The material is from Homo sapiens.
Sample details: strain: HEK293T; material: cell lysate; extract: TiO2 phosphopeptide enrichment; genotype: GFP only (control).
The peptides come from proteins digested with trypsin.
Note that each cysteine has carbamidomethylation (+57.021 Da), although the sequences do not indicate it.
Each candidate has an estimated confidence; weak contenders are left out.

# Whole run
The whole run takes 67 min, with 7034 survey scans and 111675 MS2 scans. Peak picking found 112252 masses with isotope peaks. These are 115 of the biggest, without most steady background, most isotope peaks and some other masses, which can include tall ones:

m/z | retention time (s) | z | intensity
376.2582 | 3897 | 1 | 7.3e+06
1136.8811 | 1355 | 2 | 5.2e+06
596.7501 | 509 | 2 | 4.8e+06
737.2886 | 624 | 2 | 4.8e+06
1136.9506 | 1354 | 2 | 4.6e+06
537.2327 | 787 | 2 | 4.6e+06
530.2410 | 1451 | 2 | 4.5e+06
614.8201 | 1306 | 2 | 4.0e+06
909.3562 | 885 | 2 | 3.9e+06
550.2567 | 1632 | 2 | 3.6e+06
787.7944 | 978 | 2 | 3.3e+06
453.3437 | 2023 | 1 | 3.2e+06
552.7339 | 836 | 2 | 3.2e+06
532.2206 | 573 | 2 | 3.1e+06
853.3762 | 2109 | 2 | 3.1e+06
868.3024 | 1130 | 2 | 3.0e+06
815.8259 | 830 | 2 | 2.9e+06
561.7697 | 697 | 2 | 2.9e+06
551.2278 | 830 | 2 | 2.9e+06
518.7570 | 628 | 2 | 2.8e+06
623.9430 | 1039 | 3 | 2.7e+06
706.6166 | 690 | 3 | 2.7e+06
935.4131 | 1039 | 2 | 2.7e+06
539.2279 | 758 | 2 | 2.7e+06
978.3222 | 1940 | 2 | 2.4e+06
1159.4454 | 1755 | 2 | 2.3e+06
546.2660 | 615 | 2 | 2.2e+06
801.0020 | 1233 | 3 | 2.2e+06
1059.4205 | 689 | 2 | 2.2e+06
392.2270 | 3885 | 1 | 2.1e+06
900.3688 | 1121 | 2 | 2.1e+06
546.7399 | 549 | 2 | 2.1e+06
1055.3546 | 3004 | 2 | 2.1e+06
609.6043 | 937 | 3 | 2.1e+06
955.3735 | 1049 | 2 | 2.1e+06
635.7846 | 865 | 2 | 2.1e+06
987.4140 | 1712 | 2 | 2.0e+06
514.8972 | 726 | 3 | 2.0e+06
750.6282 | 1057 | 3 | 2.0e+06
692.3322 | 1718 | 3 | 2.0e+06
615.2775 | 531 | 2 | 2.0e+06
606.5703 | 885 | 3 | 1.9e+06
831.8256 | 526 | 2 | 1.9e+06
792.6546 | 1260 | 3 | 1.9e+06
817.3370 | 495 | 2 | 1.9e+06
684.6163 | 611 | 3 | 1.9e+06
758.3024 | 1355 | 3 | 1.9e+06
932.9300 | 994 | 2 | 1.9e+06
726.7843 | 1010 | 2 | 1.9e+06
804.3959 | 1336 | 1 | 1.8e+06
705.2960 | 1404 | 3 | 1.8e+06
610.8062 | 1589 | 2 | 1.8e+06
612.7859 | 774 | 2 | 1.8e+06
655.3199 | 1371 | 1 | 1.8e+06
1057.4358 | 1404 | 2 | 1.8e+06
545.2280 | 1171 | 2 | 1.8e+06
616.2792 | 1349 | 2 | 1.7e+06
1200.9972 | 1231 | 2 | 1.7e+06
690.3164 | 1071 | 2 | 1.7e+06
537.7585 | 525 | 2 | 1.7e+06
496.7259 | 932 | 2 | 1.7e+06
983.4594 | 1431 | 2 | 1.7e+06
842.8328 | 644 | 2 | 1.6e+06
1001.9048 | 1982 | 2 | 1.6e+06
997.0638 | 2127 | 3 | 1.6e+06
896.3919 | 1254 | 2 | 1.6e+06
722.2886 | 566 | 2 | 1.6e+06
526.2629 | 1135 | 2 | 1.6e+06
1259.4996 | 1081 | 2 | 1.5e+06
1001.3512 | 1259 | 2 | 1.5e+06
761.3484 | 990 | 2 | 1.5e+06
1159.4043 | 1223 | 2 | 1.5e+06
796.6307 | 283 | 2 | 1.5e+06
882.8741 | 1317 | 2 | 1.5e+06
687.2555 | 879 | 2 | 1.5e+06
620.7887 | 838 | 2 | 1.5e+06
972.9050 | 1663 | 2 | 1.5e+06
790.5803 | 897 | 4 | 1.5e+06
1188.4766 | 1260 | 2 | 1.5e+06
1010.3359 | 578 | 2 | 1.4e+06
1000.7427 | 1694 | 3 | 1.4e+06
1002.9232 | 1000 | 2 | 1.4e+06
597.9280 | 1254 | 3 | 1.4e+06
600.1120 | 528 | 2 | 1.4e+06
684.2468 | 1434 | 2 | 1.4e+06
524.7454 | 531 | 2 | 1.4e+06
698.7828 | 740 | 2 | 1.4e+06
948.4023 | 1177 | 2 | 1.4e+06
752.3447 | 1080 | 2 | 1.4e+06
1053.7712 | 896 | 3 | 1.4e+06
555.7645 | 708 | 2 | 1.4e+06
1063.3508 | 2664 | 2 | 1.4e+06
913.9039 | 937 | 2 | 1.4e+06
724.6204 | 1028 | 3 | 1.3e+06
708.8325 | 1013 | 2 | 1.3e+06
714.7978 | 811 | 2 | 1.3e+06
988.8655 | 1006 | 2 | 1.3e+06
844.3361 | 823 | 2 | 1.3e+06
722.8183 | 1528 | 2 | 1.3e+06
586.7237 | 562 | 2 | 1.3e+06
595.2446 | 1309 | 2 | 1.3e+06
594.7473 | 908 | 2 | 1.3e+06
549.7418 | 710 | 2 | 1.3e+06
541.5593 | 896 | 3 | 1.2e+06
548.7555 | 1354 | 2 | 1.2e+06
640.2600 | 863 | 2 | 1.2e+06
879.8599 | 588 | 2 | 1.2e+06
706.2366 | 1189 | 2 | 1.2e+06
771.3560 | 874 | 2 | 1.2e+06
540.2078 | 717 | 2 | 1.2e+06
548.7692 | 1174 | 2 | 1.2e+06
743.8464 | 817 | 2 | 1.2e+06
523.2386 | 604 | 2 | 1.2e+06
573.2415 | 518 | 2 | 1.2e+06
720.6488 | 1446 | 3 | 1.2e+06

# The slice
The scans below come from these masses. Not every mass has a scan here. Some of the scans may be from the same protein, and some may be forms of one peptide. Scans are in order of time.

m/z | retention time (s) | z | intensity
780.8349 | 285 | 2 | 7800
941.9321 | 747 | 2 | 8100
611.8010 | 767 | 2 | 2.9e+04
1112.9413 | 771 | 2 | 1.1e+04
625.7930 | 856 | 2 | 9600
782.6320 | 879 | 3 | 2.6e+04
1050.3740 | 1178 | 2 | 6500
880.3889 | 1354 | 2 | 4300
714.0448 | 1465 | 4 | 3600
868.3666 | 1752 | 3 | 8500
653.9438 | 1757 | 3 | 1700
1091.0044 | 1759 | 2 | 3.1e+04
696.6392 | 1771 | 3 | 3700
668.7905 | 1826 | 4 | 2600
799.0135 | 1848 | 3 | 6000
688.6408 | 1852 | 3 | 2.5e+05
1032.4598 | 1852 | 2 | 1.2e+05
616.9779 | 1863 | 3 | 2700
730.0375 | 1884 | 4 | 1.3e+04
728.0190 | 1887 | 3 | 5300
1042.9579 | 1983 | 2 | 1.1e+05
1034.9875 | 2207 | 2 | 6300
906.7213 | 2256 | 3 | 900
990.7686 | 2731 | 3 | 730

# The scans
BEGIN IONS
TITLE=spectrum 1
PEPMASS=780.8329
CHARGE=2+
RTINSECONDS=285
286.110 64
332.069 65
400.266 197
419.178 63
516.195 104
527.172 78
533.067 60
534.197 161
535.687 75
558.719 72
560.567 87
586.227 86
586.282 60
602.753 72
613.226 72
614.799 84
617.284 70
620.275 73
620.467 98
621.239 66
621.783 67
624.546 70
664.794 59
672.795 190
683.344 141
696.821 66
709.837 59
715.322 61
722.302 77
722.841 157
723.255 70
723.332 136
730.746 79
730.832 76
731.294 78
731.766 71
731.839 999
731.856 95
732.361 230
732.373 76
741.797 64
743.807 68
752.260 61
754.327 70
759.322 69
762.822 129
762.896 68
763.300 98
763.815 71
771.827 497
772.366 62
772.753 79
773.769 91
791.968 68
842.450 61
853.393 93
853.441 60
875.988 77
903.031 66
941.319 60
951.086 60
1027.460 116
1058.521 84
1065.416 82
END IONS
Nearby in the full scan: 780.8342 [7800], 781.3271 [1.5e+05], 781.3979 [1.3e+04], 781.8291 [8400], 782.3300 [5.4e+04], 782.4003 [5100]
Fragment assignments: 400.266 y3; 853.393 y7; 1027.460 y9; 672.795 y12(2+); 534.197 b5; 621.239 b6; 842.450 y8-H3PO4; 1058.521 y10-H3PO4; 620.275 y11-H2O(2+); 516.195 b5-H2O; 731.839 precursor-H3PO4(2+); 771.827 precursor-H2O(2+)
Best candidate: TDSTESSGTQS(ph)PKR (highly likely)
From: Adenomatous polyposis coli protein (APC, P25054)

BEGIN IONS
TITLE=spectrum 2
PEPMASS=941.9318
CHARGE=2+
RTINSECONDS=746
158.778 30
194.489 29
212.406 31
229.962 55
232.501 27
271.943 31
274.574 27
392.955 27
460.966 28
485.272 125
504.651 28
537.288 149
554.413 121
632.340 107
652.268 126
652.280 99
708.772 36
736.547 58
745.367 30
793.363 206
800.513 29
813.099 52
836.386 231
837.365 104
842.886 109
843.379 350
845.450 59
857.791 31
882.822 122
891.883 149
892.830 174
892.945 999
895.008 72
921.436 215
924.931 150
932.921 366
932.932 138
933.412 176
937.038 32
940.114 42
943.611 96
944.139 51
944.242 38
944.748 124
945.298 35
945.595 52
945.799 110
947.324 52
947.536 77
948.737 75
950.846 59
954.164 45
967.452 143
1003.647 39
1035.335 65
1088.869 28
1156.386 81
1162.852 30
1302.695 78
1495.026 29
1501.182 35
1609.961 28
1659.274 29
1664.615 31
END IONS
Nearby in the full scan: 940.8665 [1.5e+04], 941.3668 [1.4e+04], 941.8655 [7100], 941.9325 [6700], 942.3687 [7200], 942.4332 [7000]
Fragment assignments: 632.340 y6; 842.886 y16(2+); 485.272 b5; 652.268 b6; 892.945 precursor-H3PO4(2+); 932.921 precursor-H2O(2+); 933.412 precursor-NH3(2+)
Best candidate: TPASKS(ph)PSEGQTATTSPR (about even)
From: Adenomatous polyposis coli protein (APC, P25054), if the peptide is right

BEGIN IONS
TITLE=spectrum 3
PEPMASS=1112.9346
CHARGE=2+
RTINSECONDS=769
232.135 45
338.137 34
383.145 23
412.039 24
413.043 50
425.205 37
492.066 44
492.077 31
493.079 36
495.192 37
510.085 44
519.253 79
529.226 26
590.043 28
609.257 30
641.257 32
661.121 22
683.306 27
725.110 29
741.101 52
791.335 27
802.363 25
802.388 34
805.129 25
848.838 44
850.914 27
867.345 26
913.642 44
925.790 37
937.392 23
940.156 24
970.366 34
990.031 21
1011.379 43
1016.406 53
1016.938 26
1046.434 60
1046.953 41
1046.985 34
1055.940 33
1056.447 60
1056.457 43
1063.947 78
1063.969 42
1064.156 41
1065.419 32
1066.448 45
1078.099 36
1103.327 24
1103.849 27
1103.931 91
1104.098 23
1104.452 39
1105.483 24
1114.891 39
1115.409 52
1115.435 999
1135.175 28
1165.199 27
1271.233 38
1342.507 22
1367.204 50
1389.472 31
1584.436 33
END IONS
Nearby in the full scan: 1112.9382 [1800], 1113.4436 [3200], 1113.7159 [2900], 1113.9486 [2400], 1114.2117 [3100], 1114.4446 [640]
Fragment assignments: 519.253 y5; 802.363 y8; 848.838 y20(2+); 529.226 b5; 683.306 b7; 338.137 b3-NH3; 609.257 b6-NH3; 867.345 b10-NH3; 1063.947 precursor-H3PO4(2+); 1103.931 precursor-H2O(2+)
Best candidate: QPESSPGGGSGGGGGSS(ph)PGEADTGR (about even); QPESSPGGGSGGGGGS(ph)SPGEADTGR (less likely)
The peaks do not settle the modification site.
From: Homeobox protein engrailed-2 (EN2, P19622), if the peptide is right

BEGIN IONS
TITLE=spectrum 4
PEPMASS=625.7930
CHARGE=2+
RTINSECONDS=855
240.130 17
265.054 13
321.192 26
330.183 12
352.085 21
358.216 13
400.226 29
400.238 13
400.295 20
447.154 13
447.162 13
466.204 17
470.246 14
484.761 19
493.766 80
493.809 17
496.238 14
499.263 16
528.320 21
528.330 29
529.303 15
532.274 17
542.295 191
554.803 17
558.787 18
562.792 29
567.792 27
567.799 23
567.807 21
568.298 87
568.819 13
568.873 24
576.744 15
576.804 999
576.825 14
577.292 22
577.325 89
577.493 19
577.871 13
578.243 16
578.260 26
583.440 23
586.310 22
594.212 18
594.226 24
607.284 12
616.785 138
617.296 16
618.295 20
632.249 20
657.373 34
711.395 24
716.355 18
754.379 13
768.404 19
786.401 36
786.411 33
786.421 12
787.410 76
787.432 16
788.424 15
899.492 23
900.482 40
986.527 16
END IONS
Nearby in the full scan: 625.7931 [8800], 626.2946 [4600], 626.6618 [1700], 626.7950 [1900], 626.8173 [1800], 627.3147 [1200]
Fragment assignments: 400.226 y3; 528.330 y4; 657.373 y5; 786.411 y6; 899.492 y7; 986.527 y8; 493.766 y8(2+); 542.295 y9(2+); 265.054 b2; 352.085 b3; 594.212 b5; 768.404 y6-H2O; 484.761 y8-H2O(2+); 447.162 b4-H2O; 496.238 b5-H3PO4; 576.804 precursor-H3PO4(2+); 616.785 precursor-H2O(2+)
Best candidate: S(ph)PSIEEKPQR (almost certain)
From: Sal-like protein 1 (SALL1, Q9NSC2)

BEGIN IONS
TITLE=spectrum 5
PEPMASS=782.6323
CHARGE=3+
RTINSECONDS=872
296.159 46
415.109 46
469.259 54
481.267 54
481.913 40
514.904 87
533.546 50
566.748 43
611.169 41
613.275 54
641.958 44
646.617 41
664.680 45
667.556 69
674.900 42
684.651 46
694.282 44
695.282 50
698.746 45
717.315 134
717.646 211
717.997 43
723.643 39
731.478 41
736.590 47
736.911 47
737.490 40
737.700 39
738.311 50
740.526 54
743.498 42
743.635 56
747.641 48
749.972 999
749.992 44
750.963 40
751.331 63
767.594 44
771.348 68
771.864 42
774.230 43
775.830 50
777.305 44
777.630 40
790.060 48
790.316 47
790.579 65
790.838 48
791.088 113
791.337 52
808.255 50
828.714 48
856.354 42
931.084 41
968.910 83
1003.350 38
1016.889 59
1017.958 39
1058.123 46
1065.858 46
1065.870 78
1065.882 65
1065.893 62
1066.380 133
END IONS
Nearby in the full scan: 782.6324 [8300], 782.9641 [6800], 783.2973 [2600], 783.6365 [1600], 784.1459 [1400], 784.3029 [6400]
Fragment assignments: nothing assigned
Best candidate: unknown

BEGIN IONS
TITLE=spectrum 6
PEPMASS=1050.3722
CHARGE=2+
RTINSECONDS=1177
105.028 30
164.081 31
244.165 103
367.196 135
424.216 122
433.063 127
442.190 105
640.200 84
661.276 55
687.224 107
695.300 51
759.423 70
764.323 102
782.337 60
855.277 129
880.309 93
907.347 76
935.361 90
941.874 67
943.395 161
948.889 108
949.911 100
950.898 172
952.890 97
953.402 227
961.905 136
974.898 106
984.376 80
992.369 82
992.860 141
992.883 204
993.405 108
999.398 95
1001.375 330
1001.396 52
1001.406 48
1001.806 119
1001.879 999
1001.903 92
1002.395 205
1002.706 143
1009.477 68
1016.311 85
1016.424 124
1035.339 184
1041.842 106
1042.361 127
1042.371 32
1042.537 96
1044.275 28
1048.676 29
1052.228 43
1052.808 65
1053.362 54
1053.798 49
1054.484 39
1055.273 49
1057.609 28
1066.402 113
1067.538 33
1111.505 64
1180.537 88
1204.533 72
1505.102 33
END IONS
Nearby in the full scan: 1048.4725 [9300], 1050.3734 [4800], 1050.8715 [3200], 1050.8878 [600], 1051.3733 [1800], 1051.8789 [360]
Fragment assignments: 367.196 y3; 424.216 y4; 880.309 y8; 1066.402 y10; 640.200 b5; 695.300 y7-H3PO4; 782.337 y8-H3PO4; 1016.311 b8-H2O; 1001.375 precursor-H3PO4(2+); 1041.842 precursor-NH3(2+)
Best candidate: RS(ph)SNDS(ph)LNSVSSS(ph)DGYGK (less likely); RSS(ph)NDS(ph)LNSVSSS(ph)DGYGK (less likely); RS(ph)SNDS(ph)LNSVSS(ph)SDGYGK (less likely); RSS(ph)NDS(ph)LNSVSS(ph)SDGYGK (less likely)
The peaks do not settle the modification site.
From: Adenomatous polyposis coli protein (APC, P25054), if the peptide is right

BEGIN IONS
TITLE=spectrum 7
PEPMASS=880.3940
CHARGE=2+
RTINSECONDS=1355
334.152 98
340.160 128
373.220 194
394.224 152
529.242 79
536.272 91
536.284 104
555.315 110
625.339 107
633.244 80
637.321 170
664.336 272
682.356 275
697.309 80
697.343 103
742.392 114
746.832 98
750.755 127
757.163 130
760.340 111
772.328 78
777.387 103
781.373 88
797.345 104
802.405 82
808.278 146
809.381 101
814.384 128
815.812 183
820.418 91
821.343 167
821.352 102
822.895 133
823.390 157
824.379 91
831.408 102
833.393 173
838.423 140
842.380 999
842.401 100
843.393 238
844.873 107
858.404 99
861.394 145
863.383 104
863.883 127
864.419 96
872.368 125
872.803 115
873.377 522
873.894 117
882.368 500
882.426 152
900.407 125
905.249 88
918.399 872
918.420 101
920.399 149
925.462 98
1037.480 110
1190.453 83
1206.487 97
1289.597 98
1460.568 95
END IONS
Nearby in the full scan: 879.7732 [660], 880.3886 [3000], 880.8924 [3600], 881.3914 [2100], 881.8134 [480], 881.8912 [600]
Fragment assignments: 821.343 y7; 918.399 y8; 1206.487 y10; 844.873 y16(2+); 340.160 b5; 682.356 b8; 842.380 b9; 820.418 y8-H3PO4; 536.284 b7-H2O; 664.336 b8-H2O; 824.379 b9-H2O; 1289.597 b14-H3PO4; 814.384 a9; 831.408 precursor-H3PO4(2+)
Best candidate: AGGGPTLQCPPPSS(ph)PEK (more likely than not); AGGGPTLQCPPPS(ph)SPEK (less likely)
The peaks do not settle the modification site.
From: Membrane-bound acylglycerophosphatidylinositol O-acyltransferase MBOAT7 (MBOAT7, Q96N66)

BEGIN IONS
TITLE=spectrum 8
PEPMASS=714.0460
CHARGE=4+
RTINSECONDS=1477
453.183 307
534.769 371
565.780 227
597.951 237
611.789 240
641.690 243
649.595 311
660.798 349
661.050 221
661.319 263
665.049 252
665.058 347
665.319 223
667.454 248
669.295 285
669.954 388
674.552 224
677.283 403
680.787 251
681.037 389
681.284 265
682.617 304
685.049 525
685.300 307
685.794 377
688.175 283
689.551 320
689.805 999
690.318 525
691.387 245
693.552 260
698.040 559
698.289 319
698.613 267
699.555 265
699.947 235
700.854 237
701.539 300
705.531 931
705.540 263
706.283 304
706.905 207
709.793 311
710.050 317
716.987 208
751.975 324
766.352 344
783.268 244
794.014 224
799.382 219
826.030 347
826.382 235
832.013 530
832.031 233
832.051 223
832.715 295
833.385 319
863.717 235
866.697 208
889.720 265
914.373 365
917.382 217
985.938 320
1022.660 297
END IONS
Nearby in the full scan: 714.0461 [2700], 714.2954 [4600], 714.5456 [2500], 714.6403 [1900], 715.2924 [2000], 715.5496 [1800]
Fragment assignments: 689.551 precursor-H3PO4(4+); 698.040 precursor-CH4SO(4+); 709.793 precursor-NH3(4+); 689.805 precursor-H3PO4(4+) iso1; 698.289 precursor-CH4SO(4+) iso1
Best candidate: NM(ox)VDLVNTHHLHS(ph)S(ph)SDDEDDRLK (less likely); NM(ox)VDLVNTHHLHS(ph)SS(ph)DDEDDRLK (less likely); NM(ox)VDLVNTHHLHSS(ph)S(ph)DDEDDRLK (less likely); NM(ox)VDLVNT(ph)HHLHS(ph)SSDDEDDRLK (less likely)
The peaks do not settle the modification site.
From: Serine/threonine-protein phosphatase 6 regulatory subunit 1 (PPP6R1, Q9UPN7), if the peptide is right

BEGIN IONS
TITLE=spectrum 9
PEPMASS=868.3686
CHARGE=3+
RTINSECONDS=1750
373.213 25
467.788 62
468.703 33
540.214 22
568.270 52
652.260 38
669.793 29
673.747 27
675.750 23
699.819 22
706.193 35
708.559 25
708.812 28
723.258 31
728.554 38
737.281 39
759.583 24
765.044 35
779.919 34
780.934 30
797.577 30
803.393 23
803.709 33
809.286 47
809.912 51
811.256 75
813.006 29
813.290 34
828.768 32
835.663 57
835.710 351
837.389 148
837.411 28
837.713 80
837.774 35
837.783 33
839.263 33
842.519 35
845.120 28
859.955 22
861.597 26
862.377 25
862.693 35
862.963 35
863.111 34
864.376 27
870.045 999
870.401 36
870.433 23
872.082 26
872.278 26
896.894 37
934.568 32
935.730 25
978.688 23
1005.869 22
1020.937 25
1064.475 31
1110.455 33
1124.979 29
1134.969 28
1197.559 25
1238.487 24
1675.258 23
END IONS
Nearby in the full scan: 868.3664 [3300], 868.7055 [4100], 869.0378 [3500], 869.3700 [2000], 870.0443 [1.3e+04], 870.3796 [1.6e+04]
Fragment assignments: nothing assigned
Best candidate: none found

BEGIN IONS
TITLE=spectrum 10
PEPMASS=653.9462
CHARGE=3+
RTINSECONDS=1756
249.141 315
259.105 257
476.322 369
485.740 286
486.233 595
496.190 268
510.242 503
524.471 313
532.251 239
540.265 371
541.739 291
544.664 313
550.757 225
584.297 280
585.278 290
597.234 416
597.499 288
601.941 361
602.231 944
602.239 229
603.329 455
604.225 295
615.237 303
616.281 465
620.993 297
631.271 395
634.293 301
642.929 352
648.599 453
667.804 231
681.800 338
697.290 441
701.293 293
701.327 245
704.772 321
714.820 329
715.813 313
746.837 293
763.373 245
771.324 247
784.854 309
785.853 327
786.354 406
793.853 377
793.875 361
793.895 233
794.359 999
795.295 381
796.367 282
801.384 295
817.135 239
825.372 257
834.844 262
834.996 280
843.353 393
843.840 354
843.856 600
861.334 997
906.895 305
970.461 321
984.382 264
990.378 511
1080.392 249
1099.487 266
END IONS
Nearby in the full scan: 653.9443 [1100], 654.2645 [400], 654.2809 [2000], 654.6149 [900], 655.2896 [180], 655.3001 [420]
Fragment assignments: 602.231 y4; 701.293 y5; 861.334 y6; 990.378 y7; 906.895 y14(2+); 510.242 b4; 970.461 b8; 485.740 b8(2+); 1099.487 b9; 603.329 y5-H3PO4; 615.237 y9-NH3(2+); 793.853 y13-H3PO4(2+); 259.105 b2-NH3; 825.372 b7-NH3; 541.739 b9-NH3(2+)
Best candidate: FQPHFGQQECVS(ph)PYR (more likely than not); FQPHFGQQECVSPY(ph)R (less likely)
The peaks do not settle the modification site.
From: Adenomatous polyposis coli protein (APC, P25054)

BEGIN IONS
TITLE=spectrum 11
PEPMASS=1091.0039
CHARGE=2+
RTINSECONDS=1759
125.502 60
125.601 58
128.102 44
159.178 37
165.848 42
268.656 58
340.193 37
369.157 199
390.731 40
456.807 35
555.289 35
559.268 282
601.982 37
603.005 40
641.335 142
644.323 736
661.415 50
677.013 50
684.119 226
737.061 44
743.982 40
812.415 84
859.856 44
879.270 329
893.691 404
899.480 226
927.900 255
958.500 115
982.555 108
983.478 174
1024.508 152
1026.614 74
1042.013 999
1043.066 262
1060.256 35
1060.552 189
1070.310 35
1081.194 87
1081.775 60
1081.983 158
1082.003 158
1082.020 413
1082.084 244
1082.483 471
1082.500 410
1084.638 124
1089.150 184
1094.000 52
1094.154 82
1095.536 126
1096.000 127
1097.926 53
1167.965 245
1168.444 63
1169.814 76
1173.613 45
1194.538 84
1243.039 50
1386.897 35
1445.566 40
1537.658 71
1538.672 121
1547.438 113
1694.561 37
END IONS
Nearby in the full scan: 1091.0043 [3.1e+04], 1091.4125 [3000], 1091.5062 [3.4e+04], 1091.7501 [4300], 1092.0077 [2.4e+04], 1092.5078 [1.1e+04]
Fragment assignments: 644.323 y6; 958.500 y9; 559.268 b5; 1537.658 b14; 812.415 y8-NH3; 1024.508 b10-H3PO4; 1042.013 precursor-H3PO4(2+); 1082.003 precursor-H2O(2+); 1082.483 precursor-NH3(2+); 1538.672 b14 iso1
Best candidate: ESTQLS(ph)PADLTEGKPTDPSK (about even); ESTQLSPADLT(ph)EGKPTDPSK (less likely)
The peaks do not settle the modification site.
From: RNA cytosine C(5)-methyltransferase NSUN2 (NSUN2, Q08J23), if the peptide is right

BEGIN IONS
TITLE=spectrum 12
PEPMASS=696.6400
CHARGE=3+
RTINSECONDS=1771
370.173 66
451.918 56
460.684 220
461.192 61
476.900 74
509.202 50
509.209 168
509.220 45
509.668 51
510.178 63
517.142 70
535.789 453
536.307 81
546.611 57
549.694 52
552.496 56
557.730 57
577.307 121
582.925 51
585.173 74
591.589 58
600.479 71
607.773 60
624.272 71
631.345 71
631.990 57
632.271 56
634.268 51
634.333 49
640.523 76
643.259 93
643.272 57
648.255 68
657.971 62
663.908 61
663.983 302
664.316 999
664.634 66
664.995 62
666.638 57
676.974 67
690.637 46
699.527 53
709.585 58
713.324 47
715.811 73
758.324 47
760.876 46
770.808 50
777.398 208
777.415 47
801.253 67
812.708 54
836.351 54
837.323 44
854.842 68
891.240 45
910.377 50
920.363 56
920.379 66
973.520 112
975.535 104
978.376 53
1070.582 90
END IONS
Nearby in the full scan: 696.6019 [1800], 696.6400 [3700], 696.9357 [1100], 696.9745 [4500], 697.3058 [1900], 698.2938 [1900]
Fragment assignments: 664.316 y6; 777.398 y7; 973.520 y9; 1070.582 y10; 535.789 y10(2+); 837.323 b8; 509.668 b9(2+); 577.307 y11-H3PO4(2+); 634.333 y12-H3PO4(2+); 648.255 b6-H2O; 370.173 b8-H3PO4(2+); 920.363 b9-H3PO4; 460.684 b9-H3PO4(2+); 509.209 b10-H3PO4(2+); 549.694 b10-NH3(2+); 557.730 b11-H3PO4(2+); 854.842 b16-NH3(2+); 663.983 precursor-H3PO4(3+); 690.637 precursor-H2O(3+)
Best candidate: SGRS(ph)PTGNT(ph)PPVIDSVSEK (more likely than not); S(ph)GRSPTGNT(ph)PPVIDSVSEK (less likely); SGRSPT(ph)GNT(ph)PPVIDSVSEK (less likely)
The peaks do not settle the modification site.
From: Adenomatous polyposis coli protein (APC, P25054)

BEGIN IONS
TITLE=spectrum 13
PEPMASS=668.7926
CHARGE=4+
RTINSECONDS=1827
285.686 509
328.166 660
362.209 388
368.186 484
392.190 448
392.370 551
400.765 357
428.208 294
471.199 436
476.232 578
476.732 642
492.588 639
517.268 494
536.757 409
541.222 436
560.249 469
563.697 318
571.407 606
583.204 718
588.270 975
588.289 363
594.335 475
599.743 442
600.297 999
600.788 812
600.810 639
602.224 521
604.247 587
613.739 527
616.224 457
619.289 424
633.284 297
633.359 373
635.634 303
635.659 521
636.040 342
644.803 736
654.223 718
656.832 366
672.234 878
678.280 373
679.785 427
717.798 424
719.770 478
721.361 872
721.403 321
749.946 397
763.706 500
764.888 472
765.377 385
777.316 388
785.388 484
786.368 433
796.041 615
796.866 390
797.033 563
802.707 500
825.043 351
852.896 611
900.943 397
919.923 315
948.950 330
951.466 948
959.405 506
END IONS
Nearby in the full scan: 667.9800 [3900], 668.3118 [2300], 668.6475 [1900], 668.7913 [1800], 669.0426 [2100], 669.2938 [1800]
Fragment assignments: 517.268 y4; 392.190 y6(2+); 951.466 y8; 476.232 y8(2+); 600.297 y10(2+); 656.832 y11(2+); 721.361 y12(2+); 764.888 y13(2+); 948.950 y17(2+); 616.224 b11(2+); 765.377 y6-H2O; 959.405 b9-H3PO4; 563.697 b10-H2O(2+); 672.234 b12-NH3(2+); 362.209 internal IFT; 678.280 internal PAHEEN; 476.732 y8(2+) iso1
Best candidate: TSS(ph)PRS(ph)PPSSSEIFTPAHEENVR (about even); TS(ph)SPRS(ph)PPSSSEIFTPAHEENVR (less likely); TS(ph)S(ph)PRSPPSSSEIFTPAHEENVR (less likely); T(ph)SSPRS(ph)PPSSSEIFTPAHEENVR (less likely)
The peaks do not settle the modification site.
From: Mapk-regulated corepressor-interacting protein 1 (MCRIP1, C9JLW8), if the peptide is right

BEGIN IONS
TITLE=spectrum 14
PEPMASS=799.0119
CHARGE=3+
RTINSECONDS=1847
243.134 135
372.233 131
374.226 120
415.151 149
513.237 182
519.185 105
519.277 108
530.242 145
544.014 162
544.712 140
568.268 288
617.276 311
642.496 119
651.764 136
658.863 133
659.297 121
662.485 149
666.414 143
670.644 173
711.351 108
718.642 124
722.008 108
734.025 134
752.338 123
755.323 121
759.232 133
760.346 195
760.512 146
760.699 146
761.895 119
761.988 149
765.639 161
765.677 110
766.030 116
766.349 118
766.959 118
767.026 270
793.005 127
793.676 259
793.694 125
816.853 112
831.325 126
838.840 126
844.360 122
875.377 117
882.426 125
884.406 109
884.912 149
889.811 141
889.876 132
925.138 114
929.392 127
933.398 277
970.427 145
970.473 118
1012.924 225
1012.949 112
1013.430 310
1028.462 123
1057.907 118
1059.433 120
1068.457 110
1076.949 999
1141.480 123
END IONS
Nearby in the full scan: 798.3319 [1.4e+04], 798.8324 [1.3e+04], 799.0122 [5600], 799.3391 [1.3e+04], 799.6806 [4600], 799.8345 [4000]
Fragment assignments: 568.268 y10(2+); 651.764 y11(2+); 889.876 y15(2+); 933.398 y16(2+); 1076.949 y19(2+); 1141.480 y20(2+); 243.134 b2; 530.242 b5; 617.276 b6; 844.360 b15(2+); 519.277 y10-H3PO4(2+); 884.406 y16-H3PO4(2+); 875.377 b8-H2O; 766.349 precursor-H3PO4(3+); 793.005 precursor-H2O(3+); 884.912 y16-H3PO4(2+) iso1
Best candidate: LEESASFESLS(ph)PSSRPAS(ph)PTR (about even); LEESASFESLS(ph)PS(ph)SRPASPTR (less likely); LEESASFESLS(ph)PSS(ph)RPASPTR (less likely); LEESASFESLS(ph)PSSRPASPT(ph)R (less likely)
The peaks do not settle the modification site.
From: Adenomatous polyposis coli protein (APC, P25054)

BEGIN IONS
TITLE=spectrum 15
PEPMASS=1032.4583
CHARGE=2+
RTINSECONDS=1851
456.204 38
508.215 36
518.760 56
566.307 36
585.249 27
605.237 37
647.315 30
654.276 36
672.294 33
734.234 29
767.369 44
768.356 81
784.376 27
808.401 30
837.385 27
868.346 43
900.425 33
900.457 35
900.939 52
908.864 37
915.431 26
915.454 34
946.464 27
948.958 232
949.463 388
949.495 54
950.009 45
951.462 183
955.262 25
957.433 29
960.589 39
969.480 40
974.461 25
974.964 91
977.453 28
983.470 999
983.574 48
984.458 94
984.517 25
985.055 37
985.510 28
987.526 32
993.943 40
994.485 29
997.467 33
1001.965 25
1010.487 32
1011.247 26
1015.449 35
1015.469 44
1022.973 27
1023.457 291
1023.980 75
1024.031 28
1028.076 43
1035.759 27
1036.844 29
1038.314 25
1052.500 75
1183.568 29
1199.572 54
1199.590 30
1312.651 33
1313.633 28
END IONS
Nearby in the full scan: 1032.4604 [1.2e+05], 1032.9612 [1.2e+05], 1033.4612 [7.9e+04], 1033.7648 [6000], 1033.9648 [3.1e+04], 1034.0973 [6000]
Fragment assignments: 951.462 y8; 1052.500 y9; 1199.572 y10; 1312.651 y11; 808.401 y14(2+); 900.425 y16(2+); 948.958 y17(2+); 837.385 y7-NH3; 654.276 b7-H3PO4; 734.234 b7-H2O; 767.369 b8-H3PO4; 1015.469 b10-H3PO4; 1183.568 b12-H3PO4; 983.470 precursor-H3PO4(2+); 1023.457 precursor-H2O(2+); 456.204 internal PPSSS; 585.249 internal PPSSSE; 949.463 y17(2+) iso1
Best candidate: S(ph)PPSSSEIFTPAHEENVR (highly likely)
From: Mapk-regulated corepressor-interacting protein 1 (MCRIP1, C9JLW8)

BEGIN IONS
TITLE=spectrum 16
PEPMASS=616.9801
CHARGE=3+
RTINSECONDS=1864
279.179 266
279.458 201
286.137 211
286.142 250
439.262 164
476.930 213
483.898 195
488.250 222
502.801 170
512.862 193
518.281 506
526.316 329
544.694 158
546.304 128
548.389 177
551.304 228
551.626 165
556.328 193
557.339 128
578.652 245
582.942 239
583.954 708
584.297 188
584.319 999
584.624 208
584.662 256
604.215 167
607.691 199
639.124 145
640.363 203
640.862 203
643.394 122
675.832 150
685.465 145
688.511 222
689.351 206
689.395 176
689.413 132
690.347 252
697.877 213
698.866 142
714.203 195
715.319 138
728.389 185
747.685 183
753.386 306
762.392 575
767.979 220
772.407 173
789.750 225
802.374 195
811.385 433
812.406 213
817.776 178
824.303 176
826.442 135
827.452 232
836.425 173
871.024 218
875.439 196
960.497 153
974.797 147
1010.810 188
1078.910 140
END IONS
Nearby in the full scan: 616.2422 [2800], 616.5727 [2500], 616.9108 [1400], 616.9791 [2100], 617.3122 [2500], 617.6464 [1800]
Fragment assignments: 556.328 y4; 836.425 y6; 689.351 y11(2+); 811.385 y13(2+); 875.439 y14(2+); 640.363 y11-H3PO4(2+); 697.877 y12-H3PO4(2+); 762.392 y13-H3PO4(2+); 802.374 y13-H2O(2+); 826.442 y14-H3PO4(2+); 584.319 precursor-H3PO4(3+); 640.862 y11-H3PO4(2+) iso1
Best candidate: VKEDDLDVVLS(ph)PQRR (highly likely)
From: Eukaryotic translation initiation factor 4E transporter (EIF4ENIF1, Q9NRA8)

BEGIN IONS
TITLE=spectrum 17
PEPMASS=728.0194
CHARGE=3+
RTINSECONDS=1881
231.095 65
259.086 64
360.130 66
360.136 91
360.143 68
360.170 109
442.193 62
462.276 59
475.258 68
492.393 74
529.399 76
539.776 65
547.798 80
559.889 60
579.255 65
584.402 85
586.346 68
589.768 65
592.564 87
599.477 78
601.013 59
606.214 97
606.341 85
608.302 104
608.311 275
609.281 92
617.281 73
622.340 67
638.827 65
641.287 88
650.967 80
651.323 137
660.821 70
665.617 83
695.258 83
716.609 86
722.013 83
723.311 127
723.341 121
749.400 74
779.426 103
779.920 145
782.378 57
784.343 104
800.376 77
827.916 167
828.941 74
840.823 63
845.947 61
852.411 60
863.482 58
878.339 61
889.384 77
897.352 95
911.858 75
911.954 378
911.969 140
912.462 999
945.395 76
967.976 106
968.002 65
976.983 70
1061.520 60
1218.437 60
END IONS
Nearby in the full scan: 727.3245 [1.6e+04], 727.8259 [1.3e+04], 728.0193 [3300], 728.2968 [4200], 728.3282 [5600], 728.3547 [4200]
Fragment assignments: 827.916 y16(2+); 911.954 y18(2+); 608.311 y18(3+); 651.323 y19(3+); 231.095 b2; 360.143 b3; 912.462 y10-H3PO4; 967.976 y19-NH3(2+); 722.013 precursor-H2O(3+)
Best candidate: TEEPAPIPISHSATS(ph)PPGSVK (about even); TEEPAPIPISHSAT(ph)SPPGSVK (less likely); TEEPAPIPISHS(ph)ATSPPGSVK (less likely)
The peaks do not settle the modification site.
From: Sal-like protein 1 (SALL1, Q9NSC2), if the peptide is right

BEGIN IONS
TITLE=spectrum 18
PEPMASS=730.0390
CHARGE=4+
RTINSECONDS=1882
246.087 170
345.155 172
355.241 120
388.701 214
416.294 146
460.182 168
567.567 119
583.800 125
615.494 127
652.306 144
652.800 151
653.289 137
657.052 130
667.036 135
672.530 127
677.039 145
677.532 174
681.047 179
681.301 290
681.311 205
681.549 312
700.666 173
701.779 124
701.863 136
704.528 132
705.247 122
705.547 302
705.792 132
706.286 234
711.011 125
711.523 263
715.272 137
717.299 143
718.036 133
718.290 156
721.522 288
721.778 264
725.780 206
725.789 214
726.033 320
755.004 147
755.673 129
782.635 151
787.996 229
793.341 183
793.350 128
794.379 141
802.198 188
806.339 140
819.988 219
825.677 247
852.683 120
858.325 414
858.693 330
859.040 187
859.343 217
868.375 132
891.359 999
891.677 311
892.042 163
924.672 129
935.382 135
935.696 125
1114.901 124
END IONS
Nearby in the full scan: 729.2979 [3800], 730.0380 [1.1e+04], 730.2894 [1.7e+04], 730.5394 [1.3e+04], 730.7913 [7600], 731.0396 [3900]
Fragment assignments: nothing assigned
Best candidate: none found

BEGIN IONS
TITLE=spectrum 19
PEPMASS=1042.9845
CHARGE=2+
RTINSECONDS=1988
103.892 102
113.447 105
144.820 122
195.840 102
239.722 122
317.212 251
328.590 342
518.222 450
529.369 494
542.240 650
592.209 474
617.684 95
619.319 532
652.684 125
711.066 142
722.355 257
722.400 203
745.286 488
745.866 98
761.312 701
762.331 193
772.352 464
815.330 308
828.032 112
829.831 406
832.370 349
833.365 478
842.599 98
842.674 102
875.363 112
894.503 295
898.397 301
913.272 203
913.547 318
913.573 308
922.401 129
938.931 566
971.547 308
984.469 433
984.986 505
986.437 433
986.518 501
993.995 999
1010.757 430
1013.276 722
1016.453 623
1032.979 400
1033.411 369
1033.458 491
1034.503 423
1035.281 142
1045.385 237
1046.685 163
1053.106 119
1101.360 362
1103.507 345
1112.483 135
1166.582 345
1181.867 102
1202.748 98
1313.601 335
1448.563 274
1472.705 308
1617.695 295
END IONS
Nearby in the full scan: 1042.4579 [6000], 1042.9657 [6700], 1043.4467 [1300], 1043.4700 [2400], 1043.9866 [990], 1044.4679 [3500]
Fragment assignments: 317.212 y3; 529.369 y5; 1166.582 y11; 922.401 y17(2+); 518.222 b4; 761.312 b6; 815.330 b7-NH3; 993.995 precursor-H3PO4(2+)
Best candidate: QLM(ox)EQDASSS(ph)PSAQVIGLK (about even); QLM(ox)EQDASSSPS(ph)AQVIGLK (less likely); QLM(ox)EQDASS(ph)SPSAQVIGLK (less likely)
The peaks do not settle the modification site.
From: Oxysterol-binding protein-related protein 3 (OSBPL3, Q9H4L5)

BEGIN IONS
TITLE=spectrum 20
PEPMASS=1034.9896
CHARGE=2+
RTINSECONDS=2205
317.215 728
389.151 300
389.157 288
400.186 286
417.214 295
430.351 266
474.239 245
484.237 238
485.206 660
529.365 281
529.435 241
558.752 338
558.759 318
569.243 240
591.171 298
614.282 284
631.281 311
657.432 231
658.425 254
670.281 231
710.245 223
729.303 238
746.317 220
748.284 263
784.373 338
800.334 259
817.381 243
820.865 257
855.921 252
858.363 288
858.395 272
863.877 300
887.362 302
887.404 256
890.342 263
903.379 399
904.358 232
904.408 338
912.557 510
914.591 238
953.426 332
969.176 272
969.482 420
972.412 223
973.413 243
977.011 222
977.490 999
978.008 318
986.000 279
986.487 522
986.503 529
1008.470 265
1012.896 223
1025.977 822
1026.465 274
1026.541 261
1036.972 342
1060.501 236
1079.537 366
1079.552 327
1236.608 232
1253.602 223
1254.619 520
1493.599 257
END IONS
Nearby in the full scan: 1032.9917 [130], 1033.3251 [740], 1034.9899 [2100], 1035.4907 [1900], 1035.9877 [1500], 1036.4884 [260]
Fragment assignments: 317.215 y3; 529.365 y5; 657.432 y6; 912.557 y9; 1079.552 y10; 1253.602 y12; 784.373 y15(2+); 903.379 b8; 1236.608 y12-NH3; 485.206 b4-NH3; 972.412 b9-H2O; 986.000 precursor-H3PO4(2+); 1025.977 precursor-H2O(2+); 1026.465 precursor-NH3(2+); 973.413 b9-H2O iso1; 986.503 precursor-H3PO4(2+) iso1
Best candidate: QLMEQDASSS(ph)PSAQVIGLK (highly likely)
From: Oxysterol-binding protein-related protein 3 (OSBPL3, Q9H4L5)

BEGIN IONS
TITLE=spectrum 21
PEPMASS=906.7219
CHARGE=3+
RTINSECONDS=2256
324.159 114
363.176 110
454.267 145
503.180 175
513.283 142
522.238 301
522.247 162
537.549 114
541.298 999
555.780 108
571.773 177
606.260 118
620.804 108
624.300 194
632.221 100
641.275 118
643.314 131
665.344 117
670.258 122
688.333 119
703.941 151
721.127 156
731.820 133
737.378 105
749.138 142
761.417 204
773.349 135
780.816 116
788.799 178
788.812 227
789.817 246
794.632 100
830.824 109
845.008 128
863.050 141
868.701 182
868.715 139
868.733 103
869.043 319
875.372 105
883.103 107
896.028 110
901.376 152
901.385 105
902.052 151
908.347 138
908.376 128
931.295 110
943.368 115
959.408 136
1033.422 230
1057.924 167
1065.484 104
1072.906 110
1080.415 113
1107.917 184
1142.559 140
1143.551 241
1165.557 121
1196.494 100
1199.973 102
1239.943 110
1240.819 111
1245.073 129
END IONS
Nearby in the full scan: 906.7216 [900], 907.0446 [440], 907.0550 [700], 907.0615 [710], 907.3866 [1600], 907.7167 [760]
Fragment assignments: 624.300 y5; 737.378 y6; 606.260 y10(2+); 788.812 y13(2+); 1142.559 b11; 571.773 b11(2+)
Best candidate: LSGKPGVDDSWPTS(ph)DDEDLNFDTK (about even); LSGKPGVDDSWPT(ph)SDDEDLNFDTK (less likely)
The peaks do not settle the modification site.
From: Ankyrin repeat domain-containing protein 26 (ANKRD26, Q9UPS8), if the peptide is right

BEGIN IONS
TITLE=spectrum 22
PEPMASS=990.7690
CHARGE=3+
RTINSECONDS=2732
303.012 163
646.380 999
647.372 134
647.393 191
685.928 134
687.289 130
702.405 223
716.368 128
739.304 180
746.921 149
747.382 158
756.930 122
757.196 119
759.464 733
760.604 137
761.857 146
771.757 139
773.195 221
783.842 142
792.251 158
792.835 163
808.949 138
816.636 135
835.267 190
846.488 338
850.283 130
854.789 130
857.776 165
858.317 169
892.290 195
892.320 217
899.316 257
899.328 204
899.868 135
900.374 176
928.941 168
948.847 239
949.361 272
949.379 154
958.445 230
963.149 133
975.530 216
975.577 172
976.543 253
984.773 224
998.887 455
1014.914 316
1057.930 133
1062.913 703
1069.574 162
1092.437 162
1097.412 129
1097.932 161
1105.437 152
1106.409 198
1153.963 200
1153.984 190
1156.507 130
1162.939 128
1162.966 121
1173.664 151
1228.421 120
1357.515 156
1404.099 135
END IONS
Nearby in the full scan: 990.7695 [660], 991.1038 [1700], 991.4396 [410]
Fragment assignments: 646.380 y6; 759.464 y7; 846.488 y8; 975.530 y9; 1173.664 y11; 899.316 b14(2+); 948.847 b15(2+); 1062.913 b17(2+); 1106.409 b18(2+); 1162.966 b19(2+); 899.868 b15-H3PO4(2+); 949.379 b16-H3PO4(2+); 1097.412 b18-H2O(2+); 1153.963 b19-H2O(2+); 1404.099 b24-NH3(2+); 984.773 precursor-H2O(3+); 900.374 b15-H3PO4(2+) iso1
Best candidate: T(ph)LFEDRDS(ph)DSQDEVVVESLPTTSIK (about even); T(ph)LFEDRDSDS(ph)QDEVVVESLPTTSIK (less likely); TLFEDRDS(ph)DS(ph)QDEVVVESLPTTSIK (less likely)
The peaks do not settle the modification site.
From: Ankyrin repeat domain-containing protein 26 (ANKRD26, Q9UPS8)

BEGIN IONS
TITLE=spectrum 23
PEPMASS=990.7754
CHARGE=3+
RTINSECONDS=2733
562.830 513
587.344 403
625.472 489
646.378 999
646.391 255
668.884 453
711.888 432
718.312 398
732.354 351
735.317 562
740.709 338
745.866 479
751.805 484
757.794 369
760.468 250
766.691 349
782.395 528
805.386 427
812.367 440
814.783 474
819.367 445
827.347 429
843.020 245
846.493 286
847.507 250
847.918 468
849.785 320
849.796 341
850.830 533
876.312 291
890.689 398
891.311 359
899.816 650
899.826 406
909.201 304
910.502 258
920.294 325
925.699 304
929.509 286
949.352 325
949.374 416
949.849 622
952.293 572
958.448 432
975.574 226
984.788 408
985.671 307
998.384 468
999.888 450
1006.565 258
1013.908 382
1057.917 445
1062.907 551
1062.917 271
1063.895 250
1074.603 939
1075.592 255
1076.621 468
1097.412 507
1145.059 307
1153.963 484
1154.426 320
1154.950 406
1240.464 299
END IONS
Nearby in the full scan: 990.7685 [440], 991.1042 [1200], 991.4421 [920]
Fragment assignments: 646.378 y6; 846.493 y8; 1074.603 y10; 587.344 y11(2+); 849.785 b13(2+); 998.384 b16(2+); 1062.907 b17(2+); 1013.908 b17-H3PO4(2+); 1097.412 b18-H2O(2+); 1153.963 b19-H2O(2+)
Best candidate: T(ph)LFEDRDS(ph)DSQDEVVVESLPTTSIK (less likely); T(ph)LFEDRDSDS(ph)QDEVVVESLPTTSIK (less likely); TLFEDRDS(ph)DS(ph)QDEVVVESLPTTSIK (less likely)
The peaks do not settle the modification site.
From: Ankyrin repeat domain-containing protein 26 (ANKRD26, Q9UPS8)

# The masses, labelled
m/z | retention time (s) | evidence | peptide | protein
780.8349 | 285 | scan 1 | TDSTESSGTQS(ph)PKR | APC
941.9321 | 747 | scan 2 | TPASKS(ph)PSEGQTATTSPR (uncertain) | APC, if the peptide is right
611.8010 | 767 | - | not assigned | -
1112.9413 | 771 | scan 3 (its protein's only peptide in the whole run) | QPESSPGGGSGGGGGSS(ph)PGEADTGR (only a guess) | EN2, if the peptide is right (rests on one peptide)
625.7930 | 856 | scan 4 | S(ph)PSIEEKPQR | SALL1
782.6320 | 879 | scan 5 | not assigned | -
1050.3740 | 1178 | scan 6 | RS(ph)SNDS(ph)LNSVSSS(ph)DGYGK (only a guess) | APC, if the peptide is right
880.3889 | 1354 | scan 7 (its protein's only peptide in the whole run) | AGGGPTLQCPPPSS(ph)PEK (site uncertain) | MBOAT7 (rests on one peptide)
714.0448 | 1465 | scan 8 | NM(ox)VDLVNTHHLHS(ph)S(ph)SDDEDDRLK (only a guess) | PPP6R1, if the peptide is right
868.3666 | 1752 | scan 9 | not assigned | -
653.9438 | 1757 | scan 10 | FQPHFGQQECVS(ph)PYR (site uncertain) | APC
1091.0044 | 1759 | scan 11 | ESTQLS(ph)PADLTEGKPTDPSK (only a guess) | NSUN2, if the peptide is right
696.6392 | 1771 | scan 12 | SGRS(ph)PTGNT(ph)PPVIDSVSEK (site uncertain) | APC
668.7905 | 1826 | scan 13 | TSS(ph)PRS(ph)PPSSSEIFTPAHEENVR (only a guess) | MCRIP1, if the peptide is right
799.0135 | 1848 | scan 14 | LEESASFESLS(ph)PSSRPAS(ph)PTR (site uncertain) | APC
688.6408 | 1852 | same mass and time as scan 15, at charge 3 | S(ph)PPSSSEIFTPAHEENVR | MCRIP1
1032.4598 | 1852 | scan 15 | S(ph)PPSSSEIFTPAHEENVR | MCRIP1
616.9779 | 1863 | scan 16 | VKEDDLDVVLS(ph)PQRR | EIF4ENIF1
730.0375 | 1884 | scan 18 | not assigned | -
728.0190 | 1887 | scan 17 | TEEPAPIPISHSATS(ph)PPGSVK (only a guess) | SALL1, if the peptide is right
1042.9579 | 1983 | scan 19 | QLM(ox)EQDASSS(ph)PSAQVIGLK (site uncertain) | OSBPL3
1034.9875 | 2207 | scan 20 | QLMEQDASSS(ph)PSAQVIGLK | OSBPL3
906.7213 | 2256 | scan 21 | LSGKPGVDDSWPTS(ph)DDEDLNFDTK (only a guess) | ANKRD26, if the peptide is right
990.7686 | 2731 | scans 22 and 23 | T(ph)LFEDRDS(ph)DSQDEVVVESLPTTSIK (site uncertain) | ANKRD26

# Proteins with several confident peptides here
- Scans 1, 10, 12 and 14: 4 peptides of Adenomatous polyposis coli protein (APC, P25054). These scans cover residues 1089-1103, 2456-2476, 2671-2689 and 2820-2833 of its 2843 residues. Scans 2 and 6 may belong here too.